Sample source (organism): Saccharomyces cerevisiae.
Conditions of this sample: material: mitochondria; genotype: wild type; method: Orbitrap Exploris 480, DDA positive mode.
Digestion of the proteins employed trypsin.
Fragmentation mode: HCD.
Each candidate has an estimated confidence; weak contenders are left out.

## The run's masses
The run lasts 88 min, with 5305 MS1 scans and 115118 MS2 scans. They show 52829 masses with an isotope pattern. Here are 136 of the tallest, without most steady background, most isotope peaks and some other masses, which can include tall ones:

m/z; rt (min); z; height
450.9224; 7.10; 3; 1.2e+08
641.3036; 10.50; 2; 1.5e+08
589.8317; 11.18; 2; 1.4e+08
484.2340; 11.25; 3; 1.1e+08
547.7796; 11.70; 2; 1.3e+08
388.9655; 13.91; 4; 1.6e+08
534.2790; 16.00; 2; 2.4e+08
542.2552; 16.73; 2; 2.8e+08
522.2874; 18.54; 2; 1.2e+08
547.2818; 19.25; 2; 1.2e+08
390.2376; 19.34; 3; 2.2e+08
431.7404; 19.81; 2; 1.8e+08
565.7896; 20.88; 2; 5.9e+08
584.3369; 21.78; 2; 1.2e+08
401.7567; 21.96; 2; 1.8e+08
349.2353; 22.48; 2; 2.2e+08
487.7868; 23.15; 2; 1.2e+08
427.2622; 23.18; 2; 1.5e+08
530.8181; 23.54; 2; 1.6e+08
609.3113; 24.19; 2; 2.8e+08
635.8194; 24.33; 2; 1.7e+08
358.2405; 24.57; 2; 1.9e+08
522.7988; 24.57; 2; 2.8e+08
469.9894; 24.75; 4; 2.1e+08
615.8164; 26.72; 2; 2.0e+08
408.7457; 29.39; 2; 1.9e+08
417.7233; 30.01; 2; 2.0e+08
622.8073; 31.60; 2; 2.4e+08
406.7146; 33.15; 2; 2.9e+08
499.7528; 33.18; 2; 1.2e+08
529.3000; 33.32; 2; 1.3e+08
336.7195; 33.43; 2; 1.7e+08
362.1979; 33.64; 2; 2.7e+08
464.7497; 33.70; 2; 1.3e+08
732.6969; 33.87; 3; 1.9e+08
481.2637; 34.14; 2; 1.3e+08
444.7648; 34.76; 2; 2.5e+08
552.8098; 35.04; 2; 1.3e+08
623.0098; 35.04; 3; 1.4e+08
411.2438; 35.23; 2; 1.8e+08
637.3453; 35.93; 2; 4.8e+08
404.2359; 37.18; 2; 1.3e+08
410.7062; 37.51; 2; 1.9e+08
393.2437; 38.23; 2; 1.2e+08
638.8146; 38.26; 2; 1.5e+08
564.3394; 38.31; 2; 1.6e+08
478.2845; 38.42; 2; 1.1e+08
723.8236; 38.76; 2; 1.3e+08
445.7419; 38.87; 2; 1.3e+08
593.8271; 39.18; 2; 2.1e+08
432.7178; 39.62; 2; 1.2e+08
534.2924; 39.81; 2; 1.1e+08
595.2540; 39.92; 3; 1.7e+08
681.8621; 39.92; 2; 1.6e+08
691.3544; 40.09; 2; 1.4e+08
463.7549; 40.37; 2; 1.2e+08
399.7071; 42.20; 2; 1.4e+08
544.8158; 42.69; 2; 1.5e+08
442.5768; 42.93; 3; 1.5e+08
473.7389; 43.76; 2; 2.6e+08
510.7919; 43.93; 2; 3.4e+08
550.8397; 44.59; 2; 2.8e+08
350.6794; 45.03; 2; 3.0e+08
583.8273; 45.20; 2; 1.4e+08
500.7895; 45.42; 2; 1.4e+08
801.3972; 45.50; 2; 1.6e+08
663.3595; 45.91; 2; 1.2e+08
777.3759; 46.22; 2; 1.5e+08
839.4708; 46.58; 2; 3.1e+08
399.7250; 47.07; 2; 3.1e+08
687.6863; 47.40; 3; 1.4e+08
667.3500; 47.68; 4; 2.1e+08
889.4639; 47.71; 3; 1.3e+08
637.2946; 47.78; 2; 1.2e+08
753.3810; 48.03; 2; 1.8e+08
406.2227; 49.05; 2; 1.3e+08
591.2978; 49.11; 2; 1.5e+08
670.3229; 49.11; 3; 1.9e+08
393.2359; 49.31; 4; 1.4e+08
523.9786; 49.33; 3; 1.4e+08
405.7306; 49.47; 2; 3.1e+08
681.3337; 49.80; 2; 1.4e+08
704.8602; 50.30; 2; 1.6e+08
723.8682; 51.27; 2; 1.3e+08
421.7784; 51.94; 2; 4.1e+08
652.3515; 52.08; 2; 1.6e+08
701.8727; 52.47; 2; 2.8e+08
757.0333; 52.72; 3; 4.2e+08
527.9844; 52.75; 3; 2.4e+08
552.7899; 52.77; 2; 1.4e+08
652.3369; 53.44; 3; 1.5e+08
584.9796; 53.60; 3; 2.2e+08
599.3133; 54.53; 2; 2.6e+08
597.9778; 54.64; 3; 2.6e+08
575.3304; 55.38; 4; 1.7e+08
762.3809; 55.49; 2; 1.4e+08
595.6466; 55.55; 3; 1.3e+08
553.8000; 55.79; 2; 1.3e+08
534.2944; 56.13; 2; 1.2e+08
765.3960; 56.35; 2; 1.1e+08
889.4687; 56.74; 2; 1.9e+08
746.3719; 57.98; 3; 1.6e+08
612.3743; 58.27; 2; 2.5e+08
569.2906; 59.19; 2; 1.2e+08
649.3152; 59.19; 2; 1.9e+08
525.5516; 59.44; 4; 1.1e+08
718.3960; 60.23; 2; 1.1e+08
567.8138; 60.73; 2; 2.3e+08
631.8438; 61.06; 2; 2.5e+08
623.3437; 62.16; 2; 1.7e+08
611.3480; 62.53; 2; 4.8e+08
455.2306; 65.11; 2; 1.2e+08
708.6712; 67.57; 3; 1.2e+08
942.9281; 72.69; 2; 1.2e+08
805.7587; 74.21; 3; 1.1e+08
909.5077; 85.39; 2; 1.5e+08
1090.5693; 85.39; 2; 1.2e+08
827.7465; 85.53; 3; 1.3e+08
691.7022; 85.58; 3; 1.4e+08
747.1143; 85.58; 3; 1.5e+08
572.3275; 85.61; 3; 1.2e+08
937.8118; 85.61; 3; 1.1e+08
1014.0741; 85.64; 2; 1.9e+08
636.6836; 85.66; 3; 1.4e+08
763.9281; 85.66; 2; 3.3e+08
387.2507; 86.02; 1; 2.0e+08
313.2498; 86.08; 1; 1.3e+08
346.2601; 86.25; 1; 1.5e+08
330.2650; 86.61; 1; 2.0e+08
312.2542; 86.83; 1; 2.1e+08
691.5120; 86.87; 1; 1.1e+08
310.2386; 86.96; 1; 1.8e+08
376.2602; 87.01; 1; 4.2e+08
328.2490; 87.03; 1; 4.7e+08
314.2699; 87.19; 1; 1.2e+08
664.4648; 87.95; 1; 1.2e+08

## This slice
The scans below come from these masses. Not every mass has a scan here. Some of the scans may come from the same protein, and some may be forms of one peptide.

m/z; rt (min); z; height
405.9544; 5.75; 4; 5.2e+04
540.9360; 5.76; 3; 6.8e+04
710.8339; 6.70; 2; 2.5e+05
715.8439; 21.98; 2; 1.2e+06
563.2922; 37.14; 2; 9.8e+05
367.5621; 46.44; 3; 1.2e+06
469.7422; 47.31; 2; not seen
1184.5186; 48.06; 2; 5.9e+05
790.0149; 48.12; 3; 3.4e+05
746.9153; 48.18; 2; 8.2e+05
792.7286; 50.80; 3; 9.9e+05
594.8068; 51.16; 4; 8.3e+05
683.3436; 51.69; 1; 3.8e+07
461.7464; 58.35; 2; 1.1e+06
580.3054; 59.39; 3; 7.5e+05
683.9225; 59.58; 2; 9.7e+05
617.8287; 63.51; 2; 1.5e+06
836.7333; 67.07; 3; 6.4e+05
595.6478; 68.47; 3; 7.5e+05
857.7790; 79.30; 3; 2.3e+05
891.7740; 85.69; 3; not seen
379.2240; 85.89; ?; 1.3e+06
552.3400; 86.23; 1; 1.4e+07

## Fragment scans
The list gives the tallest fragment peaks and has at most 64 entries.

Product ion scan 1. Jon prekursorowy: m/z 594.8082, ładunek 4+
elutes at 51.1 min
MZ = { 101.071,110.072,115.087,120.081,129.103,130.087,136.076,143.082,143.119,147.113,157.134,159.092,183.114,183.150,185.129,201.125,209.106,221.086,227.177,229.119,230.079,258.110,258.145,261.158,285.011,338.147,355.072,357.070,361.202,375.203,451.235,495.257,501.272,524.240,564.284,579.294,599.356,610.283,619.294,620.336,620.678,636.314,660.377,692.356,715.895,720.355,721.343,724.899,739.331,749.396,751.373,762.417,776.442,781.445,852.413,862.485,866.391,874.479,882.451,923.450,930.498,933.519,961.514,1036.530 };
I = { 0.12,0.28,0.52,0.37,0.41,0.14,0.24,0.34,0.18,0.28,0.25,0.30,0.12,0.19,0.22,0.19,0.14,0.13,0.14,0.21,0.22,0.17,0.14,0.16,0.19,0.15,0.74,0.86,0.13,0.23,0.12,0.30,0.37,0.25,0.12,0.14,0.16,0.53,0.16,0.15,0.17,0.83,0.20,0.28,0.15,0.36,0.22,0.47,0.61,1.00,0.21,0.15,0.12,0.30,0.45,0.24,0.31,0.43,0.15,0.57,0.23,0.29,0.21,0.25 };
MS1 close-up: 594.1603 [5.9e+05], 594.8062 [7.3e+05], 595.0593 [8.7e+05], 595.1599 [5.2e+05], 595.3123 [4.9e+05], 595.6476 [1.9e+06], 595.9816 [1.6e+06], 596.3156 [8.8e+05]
Identified fragments:
147.113,y1+ +K
501.272,y4+ +PEQ
660.377,y11++
724.899,y12++ +E
781.445,y13++ +L
874.479,y14++ +W
143.082,b2+ +AA
258.110,b3+ +D
129.103,y1-H2O+
130.087,y1-NH3+
258.145,y2-NH3+
715.895,y12-H2O++
115.087,a2+
101.071,Q immonium
110.072,H immonium
159.092,W immonium
Proposed sequence: AADNEQWLETLRPITHPEQK
Probability correct: 90%
Could also be: none in contention

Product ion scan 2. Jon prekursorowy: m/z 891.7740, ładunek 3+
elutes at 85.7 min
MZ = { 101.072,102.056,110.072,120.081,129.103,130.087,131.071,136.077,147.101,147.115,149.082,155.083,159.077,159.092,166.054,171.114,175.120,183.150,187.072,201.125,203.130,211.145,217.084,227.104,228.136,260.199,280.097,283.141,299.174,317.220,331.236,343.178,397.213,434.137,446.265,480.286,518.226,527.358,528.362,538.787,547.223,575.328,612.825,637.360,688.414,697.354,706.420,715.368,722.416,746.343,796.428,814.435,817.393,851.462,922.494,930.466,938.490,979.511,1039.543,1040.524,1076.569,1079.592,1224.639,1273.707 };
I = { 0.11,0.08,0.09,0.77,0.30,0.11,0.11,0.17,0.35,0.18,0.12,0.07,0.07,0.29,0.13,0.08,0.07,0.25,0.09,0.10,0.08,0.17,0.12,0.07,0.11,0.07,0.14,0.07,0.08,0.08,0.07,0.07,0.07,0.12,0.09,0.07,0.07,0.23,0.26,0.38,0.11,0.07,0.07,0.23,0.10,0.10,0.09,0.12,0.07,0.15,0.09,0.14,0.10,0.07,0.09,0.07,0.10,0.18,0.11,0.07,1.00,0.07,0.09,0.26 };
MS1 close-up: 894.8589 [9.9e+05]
Identified fragments:
147.115,y1+ +K
480.286,y4+ +GLY
722.416,y6+ +IE
851.462,y7+ +E
938.490,y8+ +S
1039.543,y9+ +T
343.178,b3+ +GVW
130.087,y1-NH3+
129.103,a2+
101.072,Q immonium
102.056,E immonium
120.081,F immonium
136.077,Y immonium
159.092,W immonium
Proposed sequence: GVWFDSSNQPLSSDLTSEIEGLYK isolated at M+1
Probability correct: 85%
Could also be: none in contention

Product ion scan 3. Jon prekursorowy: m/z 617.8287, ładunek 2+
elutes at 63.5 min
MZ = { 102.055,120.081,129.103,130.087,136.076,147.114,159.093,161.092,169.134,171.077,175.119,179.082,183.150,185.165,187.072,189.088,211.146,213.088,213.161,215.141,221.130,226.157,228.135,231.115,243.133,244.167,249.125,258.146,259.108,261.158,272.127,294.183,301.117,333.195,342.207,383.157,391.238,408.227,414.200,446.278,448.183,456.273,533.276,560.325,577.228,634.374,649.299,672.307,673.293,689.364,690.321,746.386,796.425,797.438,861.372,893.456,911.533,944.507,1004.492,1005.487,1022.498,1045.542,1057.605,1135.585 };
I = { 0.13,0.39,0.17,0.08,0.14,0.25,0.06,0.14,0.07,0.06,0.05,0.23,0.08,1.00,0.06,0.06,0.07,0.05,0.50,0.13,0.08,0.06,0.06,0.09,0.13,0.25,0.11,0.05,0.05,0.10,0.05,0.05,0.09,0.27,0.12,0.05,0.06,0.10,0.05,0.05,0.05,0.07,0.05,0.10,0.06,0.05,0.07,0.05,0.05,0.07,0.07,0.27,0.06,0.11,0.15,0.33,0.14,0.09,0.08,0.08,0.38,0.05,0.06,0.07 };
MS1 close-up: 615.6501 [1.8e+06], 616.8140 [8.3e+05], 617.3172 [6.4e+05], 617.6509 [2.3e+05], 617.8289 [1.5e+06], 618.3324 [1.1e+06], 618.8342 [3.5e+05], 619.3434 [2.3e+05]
Identified fragments:
147.114,y1+ +K
333.195,y2+ +W
446.278,y3+ +I
560.325,y4+ +N
689.364,y5+ +E
746.386,y6+ +G
893.456,y7+ +F
1022.498,y8+ +E
1135.585,y9+ +L
213.161,b2+ +VL
342.207,b3+ +E
129.103,y1-H2O+
130.087,y1-NH3+
1004.492,y8-H2O+
185.165,a2+
187.072,GE internal
215.141,LE-CO internal
228.135,NI internal
243.133,LE internal
301.117,GEN internal
414.200,GENI internal
448.183,FGEN internal
102.055,E immonium
120.081,F immonium
159.093,W immonium
1005.487,y8-H2O+ M+1
Proposed sequence: VLEFGENIWK
Probability correct: 99%
Could also be: none in contention

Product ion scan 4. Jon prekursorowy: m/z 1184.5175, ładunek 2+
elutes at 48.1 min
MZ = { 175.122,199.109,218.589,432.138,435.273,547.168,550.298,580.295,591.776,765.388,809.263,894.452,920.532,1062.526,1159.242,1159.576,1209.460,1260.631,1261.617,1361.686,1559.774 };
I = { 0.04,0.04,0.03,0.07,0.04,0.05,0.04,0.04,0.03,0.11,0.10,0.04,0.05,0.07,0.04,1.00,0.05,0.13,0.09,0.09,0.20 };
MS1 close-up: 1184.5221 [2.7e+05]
Identified fragments:
175.122,y1+ +R
435.273,y3+ +IF
550.298,y4+ +D
765.388,y6+ +SQ
1062.526,y9+ +PAE
1159.576,y10+ +P
580.295,y10++
1260.631,y11+ +T
1361.686,y12+ +T
1559.774,y14+ +PT
809.263,b7+
1209.460,b11+
199.109,PT internal
432.138,DDSN internal
Proposed sequence: FDDSNDDPTTTPPAESQDIFR
Probability correct: 90%
Could also be: none in contention

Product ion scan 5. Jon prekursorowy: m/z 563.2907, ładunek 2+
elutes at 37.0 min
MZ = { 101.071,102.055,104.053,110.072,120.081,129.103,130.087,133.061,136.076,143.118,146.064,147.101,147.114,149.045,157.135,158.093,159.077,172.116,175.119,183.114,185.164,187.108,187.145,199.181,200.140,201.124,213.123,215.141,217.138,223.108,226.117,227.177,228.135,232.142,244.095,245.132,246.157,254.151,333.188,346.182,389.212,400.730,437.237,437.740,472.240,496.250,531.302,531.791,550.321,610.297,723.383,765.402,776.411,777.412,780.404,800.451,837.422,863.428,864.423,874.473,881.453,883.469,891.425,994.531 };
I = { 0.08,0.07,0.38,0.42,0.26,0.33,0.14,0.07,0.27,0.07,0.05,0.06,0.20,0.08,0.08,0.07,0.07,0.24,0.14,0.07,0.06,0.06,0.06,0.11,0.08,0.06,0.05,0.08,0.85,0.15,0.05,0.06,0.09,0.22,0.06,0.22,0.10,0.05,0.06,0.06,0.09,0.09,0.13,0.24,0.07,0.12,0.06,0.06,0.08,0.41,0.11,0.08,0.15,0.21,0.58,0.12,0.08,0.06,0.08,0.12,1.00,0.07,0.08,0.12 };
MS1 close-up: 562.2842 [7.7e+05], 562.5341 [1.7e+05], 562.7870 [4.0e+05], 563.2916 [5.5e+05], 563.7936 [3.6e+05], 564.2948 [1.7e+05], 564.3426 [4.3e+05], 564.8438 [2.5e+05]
Identified fragments:
175.119,y1+ +R
232.142,y2+ +G
333.188,y3+ +T
496.250,y4+ +Y
610.297,y5+ +N
723.383,y6+ +L
780.404,y7+ +G
881.453,y8+ +T
994.531,y9+ +L
245.132,b2+ +ML
346.182,b3+ +T
158.093,y1-NH3+
864.423,y8-NH3+
217.138,a2+
159.077,TG internal
187.145,LT-CO internal
200.140,LN-CO internal
215.141,LT internal
228.135,LN internal
104.053,M immonium
136.076,Y immonium
Proposed sequence: MLTGLNYTGR
Probability correct: 99%
Could also be: none in contention

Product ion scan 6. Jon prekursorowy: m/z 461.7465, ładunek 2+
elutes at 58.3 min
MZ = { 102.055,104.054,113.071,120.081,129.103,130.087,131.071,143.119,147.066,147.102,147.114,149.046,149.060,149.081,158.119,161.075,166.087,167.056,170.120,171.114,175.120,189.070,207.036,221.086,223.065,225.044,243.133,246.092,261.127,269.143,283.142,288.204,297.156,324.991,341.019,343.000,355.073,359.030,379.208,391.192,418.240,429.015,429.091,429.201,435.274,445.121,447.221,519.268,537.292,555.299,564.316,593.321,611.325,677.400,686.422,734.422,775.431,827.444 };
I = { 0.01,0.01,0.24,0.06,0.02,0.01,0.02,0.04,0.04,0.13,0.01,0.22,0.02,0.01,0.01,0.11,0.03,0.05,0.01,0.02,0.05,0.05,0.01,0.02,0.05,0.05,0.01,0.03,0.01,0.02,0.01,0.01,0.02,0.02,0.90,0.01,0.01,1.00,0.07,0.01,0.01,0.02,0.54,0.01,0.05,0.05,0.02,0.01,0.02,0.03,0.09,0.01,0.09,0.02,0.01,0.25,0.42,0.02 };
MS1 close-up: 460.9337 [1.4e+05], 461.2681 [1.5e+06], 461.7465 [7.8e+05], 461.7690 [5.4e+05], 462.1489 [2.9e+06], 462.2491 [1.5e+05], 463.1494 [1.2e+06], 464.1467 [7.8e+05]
Identified fragments:
175.120,y1+ +R
288.204,y2+ +L
435.274,y3+ +F
564.316,y4+ +E
677.400,y5+ +L
734.422,y6+ +G
189.070,b2+ +GM
246.092,b3+ +G
161.075,a2+
102.055,E immonium
104.054,M immonium
120.081,F immonium
Proposed sequence: GMGLEFLR
Probability correct: 90%
Could also be: none in contention

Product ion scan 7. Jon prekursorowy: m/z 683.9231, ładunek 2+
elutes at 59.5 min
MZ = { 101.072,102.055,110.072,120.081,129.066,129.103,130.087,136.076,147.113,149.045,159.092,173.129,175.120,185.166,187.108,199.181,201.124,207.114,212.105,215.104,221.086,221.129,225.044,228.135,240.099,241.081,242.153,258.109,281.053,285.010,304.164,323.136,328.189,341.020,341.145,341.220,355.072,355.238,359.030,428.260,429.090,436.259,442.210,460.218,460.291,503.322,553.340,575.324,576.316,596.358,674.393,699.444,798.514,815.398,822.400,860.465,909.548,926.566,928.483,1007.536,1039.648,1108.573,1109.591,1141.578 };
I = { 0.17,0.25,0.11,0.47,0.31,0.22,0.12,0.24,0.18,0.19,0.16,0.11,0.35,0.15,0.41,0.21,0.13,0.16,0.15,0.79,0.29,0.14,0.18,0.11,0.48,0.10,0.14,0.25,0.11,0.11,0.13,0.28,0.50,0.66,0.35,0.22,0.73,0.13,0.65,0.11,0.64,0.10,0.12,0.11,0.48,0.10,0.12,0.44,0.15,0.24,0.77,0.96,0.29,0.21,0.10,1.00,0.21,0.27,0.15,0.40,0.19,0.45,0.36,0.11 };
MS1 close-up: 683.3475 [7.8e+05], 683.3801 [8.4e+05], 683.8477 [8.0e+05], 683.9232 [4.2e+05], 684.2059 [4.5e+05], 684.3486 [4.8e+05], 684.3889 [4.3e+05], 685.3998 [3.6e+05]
Identified fragments:
147.113,y1+ +K
503.322,y5+
699.444,y7+ +PV
798.514,y8+ +V
926.566,y9+ +Q
1039.648,y10+ +I
215.104,b2+ +DV
328.189,b3+ +L
129.103,y1-H2O+
130.087,y1-NH3+
341.220,y7-H2O++
909.548,y9-NH3+
187.108,a2+
355.238,LIQ internal
553.340,PVGTVV internal
101.072,Q immonium
Proposed sequence: DVLIQVPVGTVVK
Probability correct: 99%
Could also be: none in contention

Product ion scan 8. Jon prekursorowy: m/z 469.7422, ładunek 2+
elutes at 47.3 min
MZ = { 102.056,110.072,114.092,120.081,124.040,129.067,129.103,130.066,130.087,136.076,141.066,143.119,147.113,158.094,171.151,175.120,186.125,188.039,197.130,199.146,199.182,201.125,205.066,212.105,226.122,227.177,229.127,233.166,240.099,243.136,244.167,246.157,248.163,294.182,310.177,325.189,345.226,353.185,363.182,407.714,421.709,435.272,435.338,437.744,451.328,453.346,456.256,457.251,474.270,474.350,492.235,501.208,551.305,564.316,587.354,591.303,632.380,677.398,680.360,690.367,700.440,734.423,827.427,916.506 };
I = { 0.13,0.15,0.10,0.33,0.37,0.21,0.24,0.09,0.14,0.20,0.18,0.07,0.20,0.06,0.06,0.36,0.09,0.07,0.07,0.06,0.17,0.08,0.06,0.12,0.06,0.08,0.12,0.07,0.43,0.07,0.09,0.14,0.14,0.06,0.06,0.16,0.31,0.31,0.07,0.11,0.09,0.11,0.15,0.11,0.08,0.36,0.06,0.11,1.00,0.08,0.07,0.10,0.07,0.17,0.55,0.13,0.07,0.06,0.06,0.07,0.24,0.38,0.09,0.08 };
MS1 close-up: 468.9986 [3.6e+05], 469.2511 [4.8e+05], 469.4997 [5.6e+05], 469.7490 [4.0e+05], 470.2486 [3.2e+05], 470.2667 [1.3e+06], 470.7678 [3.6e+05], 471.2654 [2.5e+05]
Compared with scan 6, the neutral mass is about 15.99 Da heavier. Recurring here: scan 6's y1+, y3+, y4+, y5+ and y6+. Moved by the same mass: scan 6's b2+ to 205.066.
Identified fragments:
175.120,y1+ +R
435.272,y3+ +FL
564.316,y4+ +E
677.398,y5+ +L
734.423,y6+ +G
205.066,b2+ +GM[+15.9949]
158.094,y1-NH3+
141.066,b2-CH4SO+
437.744,parent-CH4SO++
102.056,E immonium
120.081,F immonium
Proposed sequence: GM[+15.9949]GLEFLR
Probability correct: 99%
Could also be: none in contention

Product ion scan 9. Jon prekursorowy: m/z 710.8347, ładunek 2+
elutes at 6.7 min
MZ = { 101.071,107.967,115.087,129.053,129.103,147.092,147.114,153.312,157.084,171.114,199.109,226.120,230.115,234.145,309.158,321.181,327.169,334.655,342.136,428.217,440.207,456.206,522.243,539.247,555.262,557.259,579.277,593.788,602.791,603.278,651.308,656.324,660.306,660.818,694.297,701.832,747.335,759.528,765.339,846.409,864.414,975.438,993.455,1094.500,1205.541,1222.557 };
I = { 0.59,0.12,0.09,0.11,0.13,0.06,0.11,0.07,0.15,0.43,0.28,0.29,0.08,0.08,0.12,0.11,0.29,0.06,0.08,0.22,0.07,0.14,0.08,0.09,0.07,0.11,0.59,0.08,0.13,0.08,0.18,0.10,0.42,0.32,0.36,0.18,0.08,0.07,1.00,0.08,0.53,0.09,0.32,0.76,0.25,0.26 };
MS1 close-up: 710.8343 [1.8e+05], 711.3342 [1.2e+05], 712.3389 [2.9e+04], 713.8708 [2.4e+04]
Identified fragments:
147.114,y1+ +K
234.145,y2+ +S
321.181,y3+ +S
579.277,y6+ +GSN
694.297,y7+ +D
765.339,y8+ +A
864.414,y9+ +V
993.455,y10+ +E
1094.500,y11+ +T
1222.557,y12+ +Q
660.306,y13++ +P
199.109,b2+ +TP
327.169,b3+ +Q
428.217,b4+ +T
557.259,b5+ +E
656.324,b6+ +V
129.103,y1-H2O+
747.335,y8-H2O+
846.409,y9-H2O+
975.438,y10-H2O+
1205.541,y12-NH3+
603.278,y12-NH3++
651.308,y13-H2O++
309.158,b3-H2O+
539.247,b5-H2O+
171.114,a2+
701.832,parent-H2O++
226.120,PQ internal
230.115,QT internal
101.071,Q immonium
Proposed sequence: TPQTEVADGSNSSK
Probability correct: 99%
Could also be: none in contention

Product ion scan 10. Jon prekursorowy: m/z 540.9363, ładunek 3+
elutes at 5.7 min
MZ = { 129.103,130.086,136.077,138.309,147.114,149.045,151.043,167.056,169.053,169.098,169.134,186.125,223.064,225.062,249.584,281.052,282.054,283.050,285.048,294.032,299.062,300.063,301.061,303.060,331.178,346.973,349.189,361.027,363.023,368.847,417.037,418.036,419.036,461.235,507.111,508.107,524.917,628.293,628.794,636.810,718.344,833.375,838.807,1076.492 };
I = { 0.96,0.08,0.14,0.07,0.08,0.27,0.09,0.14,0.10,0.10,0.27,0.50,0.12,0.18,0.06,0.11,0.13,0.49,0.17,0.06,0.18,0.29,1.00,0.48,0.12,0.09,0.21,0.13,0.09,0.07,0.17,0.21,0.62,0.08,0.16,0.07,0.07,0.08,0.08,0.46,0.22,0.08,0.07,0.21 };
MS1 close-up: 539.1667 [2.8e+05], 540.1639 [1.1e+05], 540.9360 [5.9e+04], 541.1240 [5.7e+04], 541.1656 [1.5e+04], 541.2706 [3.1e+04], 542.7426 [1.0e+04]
Identified fragments:
147.114,y1+ +K
461.235,y4+ +GEQ
833.375,y7+ +ENE
1076.492,y9+ +DK
636.810,y11++ +PV
718.344,y12++ +Y
186.125,b2+ +GK
349.189,b3+ +Y
129.103,y1-H2O+
130.086,y1-NH3+
628.293,y11-NH3++
169.098,b2-NH3+
331.178,b3-H2O+
136.077,Y immonium
628.794,y11-NH3++ M+1
Proposed sequence: GKYPVDKENEGEQK
Probability correct: 90%
Could also be: none in contention

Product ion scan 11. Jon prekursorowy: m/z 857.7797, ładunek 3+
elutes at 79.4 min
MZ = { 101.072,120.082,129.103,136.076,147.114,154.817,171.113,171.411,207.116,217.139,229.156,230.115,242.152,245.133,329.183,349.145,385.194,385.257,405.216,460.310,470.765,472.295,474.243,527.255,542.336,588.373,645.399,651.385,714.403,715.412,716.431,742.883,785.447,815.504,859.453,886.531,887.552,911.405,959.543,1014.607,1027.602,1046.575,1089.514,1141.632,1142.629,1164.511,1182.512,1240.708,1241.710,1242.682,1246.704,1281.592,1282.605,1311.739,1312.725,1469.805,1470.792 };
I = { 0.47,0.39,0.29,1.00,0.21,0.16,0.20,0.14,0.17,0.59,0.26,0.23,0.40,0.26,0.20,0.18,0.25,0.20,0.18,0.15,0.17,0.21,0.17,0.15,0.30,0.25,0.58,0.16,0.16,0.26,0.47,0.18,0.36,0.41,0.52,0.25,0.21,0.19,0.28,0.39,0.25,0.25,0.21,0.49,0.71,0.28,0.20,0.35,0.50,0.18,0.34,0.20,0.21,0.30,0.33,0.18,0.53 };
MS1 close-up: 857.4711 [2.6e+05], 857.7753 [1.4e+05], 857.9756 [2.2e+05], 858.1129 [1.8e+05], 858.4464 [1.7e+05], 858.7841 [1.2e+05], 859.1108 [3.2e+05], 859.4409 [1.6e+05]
Identified fragments:
147.114,y1+ +K
588.373,y6+
645.399,y7+ +G
716.431,y8+ +A
815.504,y9+ +V
886.531,y10+ +A
1014.607,y11+ +Q
1182.512,b15+
1281.592,b16+ +V
129.103,y1-H2O+
1164.511,b15-H2O+
242.152,AVA internal
329.183,GSLA internal
405.216,YIQ internal
101.072,Q immonium
136.076,Y immonium
1282.605,b16+ M+1
Proposed sequence: SIGPPDGGDGGAGGSVYIQAVAGLGSLAK
Probability correct: 90%
Could also be: none in contention

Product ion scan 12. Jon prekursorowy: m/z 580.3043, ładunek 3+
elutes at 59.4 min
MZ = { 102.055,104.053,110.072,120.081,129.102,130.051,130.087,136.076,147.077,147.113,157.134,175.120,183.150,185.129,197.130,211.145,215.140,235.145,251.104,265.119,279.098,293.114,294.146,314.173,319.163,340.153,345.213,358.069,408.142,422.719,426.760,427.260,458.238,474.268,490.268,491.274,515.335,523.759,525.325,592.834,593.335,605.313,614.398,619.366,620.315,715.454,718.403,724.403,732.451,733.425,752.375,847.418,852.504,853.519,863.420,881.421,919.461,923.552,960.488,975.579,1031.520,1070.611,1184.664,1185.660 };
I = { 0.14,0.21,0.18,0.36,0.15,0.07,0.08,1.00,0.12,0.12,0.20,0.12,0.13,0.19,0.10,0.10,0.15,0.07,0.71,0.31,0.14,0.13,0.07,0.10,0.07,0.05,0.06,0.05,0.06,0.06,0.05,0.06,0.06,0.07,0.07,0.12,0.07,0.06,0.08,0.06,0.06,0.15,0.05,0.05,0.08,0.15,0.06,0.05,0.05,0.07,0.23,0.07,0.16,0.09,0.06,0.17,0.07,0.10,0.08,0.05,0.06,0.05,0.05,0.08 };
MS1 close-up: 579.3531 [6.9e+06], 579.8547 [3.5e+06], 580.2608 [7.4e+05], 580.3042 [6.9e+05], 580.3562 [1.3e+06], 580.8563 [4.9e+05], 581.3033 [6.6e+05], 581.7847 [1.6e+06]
Identified fragments:
175.120,y1+ +R
515.335,y4+ +NLL
614.398,y5+ +V
715.454,y6+ +T
852.504,y7+ +H
426.760,y7++
923.552,y8+ +A
1070.611,y9+ +F
1184.664,y10+ +N
592.834,y10++
293.114,b2+ +YE
265.119,a2+
102.055,E immonium
110.072,H immonium
120.081,F immonium
136.076,Y immonium
427.260,y7++ M+1
593.335,y10++ M+1
Proposed sequence: YEYVNFAHTVNLLR
Probability correct: 99%
Could also be: none in contention

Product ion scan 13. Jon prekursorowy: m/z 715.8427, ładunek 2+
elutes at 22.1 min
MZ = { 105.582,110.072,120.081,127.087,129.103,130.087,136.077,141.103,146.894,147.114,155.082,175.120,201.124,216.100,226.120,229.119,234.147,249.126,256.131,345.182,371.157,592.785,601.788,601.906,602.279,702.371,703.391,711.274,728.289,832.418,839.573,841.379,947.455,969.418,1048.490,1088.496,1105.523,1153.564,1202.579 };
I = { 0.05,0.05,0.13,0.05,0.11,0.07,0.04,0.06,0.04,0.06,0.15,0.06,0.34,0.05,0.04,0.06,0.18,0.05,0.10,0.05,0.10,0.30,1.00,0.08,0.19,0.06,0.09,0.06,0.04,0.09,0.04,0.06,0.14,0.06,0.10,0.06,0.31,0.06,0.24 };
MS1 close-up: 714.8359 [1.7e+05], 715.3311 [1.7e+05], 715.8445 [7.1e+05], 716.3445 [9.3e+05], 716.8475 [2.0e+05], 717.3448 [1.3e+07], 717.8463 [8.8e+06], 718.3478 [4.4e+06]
Identified fragments:
147.114,y1+ +K
234.147,y2+ +S
832.418,y7+
947.455,y8+ +D
1048.490,y9+ +T
1105.523,y10+ +G
1202.579,y11+ +P
601.788,y11++
229.119,b2+ +DL
129.103,y1-H2O+
130.087,y1-NH3+
345.182,y3-NH3+
1088.496,y10-NH3+
592.785,y11-H2O++
201.124,a2+
127.087,PG-CO internal
155.082,PG internal
216.100,QS internal
256.131,PGT internal
371.157,PGTD internal
Proposed sequence: DLPGTDENNLQSK
Probability correct: 99%
Could also be: none in contention

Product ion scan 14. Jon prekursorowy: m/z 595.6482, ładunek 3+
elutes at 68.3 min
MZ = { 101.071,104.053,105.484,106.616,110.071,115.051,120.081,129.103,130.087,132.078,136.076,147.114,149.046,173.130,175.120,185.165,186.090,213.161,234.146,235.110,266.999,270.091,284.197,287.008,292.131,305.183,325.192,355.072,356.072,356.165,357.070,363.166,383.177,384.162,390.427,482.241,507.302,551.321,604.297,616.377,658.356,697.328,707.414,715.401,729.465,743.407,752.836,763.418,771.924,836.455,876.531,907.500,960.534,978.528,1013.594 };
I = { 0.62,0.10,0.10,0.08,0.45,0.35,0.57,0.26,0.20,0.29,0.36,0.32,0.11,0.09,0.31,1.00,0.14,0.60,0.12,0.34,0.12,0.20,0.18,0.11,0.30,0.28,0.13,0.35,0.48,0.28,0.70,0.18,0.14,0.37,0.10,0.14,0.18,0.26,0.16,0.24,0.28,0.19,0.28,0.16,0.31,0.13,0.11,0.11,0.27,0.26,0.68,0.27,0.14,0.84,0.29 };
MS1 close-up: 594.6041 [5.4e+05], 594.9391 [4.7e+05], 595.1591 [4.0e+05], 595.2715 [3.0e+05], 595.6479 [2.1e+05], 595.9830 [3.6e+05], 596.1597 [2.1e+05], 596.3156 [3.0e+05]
Identified fragments:
175.120,y1+ +R
616.377,y5+
729.465,y6+ +L
876.531,y7+ +F
1013.594,y8+ +H
507.302,y8++
658.356,y11++ +GNM
743.407,y13++ +GL
771.924,y14++ +G
115.051,b2+ +GG
101.071,Q immonium
104.053,M immonium
110.071,H immonium
120.081,F immonium
Proposed sequence: GGQGGLGNMHFLTNLIR
Probability correct: 99%
Could also be: none in contention

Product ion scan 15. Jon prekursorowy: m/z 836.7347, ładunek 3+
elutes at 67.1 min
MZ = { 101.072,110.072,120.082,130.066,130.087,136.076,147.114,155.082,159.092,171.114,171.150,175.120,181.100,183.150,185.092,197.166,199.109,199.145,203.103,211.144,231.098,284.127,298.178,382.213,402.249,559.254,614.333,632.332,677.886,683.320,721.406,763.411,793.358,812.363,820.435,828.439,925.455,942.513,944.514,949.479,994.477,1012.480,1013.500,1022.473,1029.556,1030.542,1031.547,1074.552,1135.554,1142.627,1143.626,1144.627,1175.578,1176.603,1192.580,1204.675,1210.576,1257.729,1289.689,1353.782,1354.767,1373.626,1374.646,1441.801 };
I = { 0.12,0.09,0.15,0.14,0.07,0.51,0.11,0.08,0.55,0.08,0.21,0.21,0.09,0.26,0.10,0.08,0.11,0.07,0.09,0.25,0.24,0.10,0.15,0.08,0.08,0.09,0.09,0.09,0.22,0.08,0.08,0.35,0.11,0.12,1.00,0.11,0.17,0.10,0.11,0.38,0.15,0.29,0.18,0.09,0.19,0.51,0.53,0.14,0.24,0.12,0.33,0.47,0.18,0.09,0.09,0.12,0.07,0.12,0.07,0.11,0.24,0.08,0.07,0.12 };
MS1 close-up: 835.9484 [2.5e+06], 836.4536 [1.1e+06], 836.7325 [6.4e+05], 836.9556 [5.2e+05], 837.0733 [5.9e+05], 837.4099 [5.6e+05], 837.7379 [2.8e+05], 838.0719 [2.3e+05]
Identified fragments:
175.120,y1+ +R
402.249,y3+ +QV
763.411,y6+ +PTY
382.213,y6++
820.435,y7+ +G
949.479,y8+ +E
1135.554,y9+ +W
683.320,b6+
812.363,b7+ +E
925.455,b8+ +L
1012.480,b9+ +S
1210.576,b11+ +PT
994.477,b9-H2O+
1192.580,b11-H2O+
284.127,EGP internal
298.178,LSP internal
101.072,Q immonium
110.072,H immonium
136.076,Y immonium
159.092,W immonium
Proposed sequence: VDLSHMELSPTYWEGPTYQVR
Probability correct: 99%
Could also be: none in contention

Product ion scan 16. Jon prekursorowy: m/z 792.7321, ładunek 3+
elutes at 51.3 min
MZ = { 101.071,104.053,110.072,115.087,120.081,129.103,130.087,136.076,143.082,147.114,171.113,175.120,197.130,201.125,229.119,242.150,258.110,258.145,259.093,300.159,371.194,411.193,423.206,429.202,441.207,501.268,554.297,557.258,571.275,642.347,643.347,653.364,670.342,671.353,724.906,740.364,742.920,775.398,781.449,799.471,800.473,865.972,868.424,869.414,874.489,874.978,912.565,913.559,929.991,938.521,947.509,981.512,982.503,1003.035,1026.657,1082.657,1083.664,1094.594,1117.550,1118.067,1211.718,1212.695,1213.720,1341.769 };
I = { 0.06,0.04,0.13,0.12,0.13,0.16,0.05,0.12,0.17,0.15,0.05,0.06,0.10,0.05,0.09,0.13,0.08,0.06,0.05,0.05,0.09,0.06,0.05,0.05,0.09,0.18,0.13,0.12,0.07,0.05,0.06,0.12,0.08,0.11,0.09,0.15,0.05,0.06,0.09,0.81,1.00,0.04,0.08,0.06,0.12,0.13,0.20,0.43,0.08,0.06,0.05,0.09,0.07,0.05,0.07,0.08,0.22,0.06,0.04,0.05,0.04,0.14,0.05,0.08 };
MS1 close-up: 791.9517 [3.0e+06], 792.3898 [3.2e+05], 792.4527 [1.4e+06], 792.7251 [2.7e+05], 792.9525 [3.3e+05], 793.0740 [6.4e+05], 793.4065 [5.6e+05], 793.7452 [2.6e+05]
The same neutral mass as scan 1, in a different charge state and at about the same time. Recurring here: scan 1's b2+, b3+, y1+, y4+, y12++, y13++ and y14++.
Identified fragments:
147.114,y1+ +K
501.268,y4+ +PEQ
724.906,y12++
781.449,y13++ +L
874.489,y14++ +W
938.521,y15++ +Q
1003.035,y16++ +E
1117.550,y18++ +DN
143.082,b2+ +AA
258.110,b3+ +D
129.103,y1-H2O+
130.087,y1-NH3+
258.145,y2-NH3+
865.972,y14-NH3++
929.991,y15-NH3++
115.087,a2+
101.071,Q immonium
110.072,H immonium
Proposed sequence: AADNEQWLETLRPITHPEQK
Probability correct: 90%
Could also be: none in contention

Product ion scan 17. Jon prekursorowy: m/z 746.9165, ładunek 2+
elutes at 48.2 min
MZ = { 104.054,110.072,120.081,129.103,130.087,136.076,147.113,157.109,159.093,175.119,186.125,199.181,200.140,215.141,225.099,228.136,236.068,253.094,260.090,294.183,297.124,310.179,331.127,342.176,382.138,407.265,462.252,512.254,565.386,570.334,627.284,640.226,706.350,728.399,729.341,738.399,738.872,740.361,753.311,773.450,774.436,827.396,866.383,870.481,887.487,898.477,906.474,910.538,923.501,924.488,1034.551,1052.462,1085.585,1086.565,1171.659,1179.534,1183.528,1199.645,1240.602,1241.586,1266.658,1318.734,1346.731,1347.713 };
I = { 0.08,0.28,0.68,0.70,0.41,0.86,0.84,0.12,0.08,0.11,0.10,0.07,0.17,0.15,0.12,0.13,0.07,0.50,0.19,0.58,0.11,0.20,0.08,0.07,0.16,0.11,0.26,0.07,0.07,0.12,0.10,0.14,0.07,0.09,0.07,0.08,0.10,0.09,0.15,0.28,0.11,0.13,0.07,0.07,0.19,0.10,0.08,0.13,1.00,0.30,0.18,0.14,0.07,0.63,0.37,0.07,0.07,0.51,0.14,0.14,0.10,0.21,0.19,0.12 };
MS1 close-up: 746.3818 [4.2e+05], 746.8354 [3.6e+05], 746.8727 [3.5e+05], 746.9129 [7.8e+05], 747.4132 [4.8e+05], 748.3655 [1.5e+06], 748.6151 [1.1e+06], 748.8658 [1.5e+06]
Identified fragments:
147.113,y1+ +K
294.183,y2+ +F
407.265,y3+ +L
570.334,y4+ +Y
565.386,b5+
923.501,b8+ +NED
462.252,b8++
1086.565,b9+ +Y
1199.645,b10+ +L
1346.731,b11+ +F
129.103,y1-H2O+
130.087,y1-NH3+
906.474,b8-NH3+
1171.659,a10+
738.399,parent-NH3++
120.081,F immonium
136.076,Y immonium
Proposed sequence: RPVLVNEDYLFK
Probability correct: 90%
Could also be: none in contention
Apparently also in the isolation window: DHEEELIDAMYK, 2+, precursor 746.84. Ions: b2+ 253.094, y2+ 310.179, b3+ 382.138, y4+ 512.254, y5+ 627.284, b5+ 640.226, b6+ 753.311, b9+ 1052.462

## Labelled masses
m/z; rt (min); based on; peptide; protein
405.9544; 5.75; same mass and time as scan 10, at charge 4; GKYPVDKENEGEQK; YOR022C
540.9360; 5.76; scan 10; GKYPVDKENEGEQK; YOR022C
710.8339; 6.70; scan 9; TPQTEVADGSNSSK; YOR022C
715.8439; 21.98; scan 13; DLPGTDENNLQSK; YOR022C
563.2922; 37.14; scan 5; MLTGLNYTGR; YOR022C
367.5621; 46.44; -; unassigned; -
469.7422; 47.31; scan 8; GM[+15.9949]GLEFLR; MTG2
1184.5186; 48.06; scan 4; FDDSNDDPTTTPPAESQDIFR; YOR022C
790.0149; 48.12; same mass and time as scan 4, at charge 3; FDDSNDDPTTTPPAESQDIFR; YOR022C
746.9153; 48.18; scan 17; RPVLVNEDYLFK; YOR022C
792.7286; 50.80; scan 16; AADNEQWLETLRPITHPEQK; MTG2
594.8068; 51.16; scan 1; AADNEQWLETLRPITHPEQK; MTG2
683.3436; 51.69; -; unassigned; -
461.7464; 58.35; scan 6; GMGLEFLR; MTG2
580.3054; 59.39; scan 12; YEYVNFAHTVNLLR; YOR022C
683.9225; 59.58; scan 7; DVLIQVPVGTVVK; MTG2
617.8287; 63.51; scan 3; VLEFGENIWK; YOR022C
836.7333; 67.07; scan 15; VDLSHMELSPTYWEGPTYQVR; YOR022C
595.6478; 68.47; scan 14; GGQGGLGNMHFLTNLIR; MTG2
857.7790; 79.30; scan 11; SIGPPDGGDGGAGGSVYIQAVAGLGSLAK; MTG2
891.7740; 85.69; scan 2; GVWFDSSNQPLSSDLTSEIEGLYK isolated at M+1; YOR022C
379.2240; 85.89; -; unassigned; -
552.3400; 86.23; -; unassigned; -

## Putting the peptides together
- Scans 1, 6, 7, 8, 11, 14 and 16: 5 peptides of GTPase MTG2, mitochondrial (MTG2, P38860). These scans cover residues 34-53, 118-146, 171-183, 300-316 and 407-414 of its 518 residues.
- Scans 2, 3, 4, 5, 9, 10, 12, 13, 15 and 17: 10 peptides of Probable phospholipase YOR022C, mitochondrial (YOR022C, Q12204). These scans cover residues 75-107, 109-132, 136-156, 159-172, 251-264, 364-377, 611-633 and 651-660 of its 715 residues.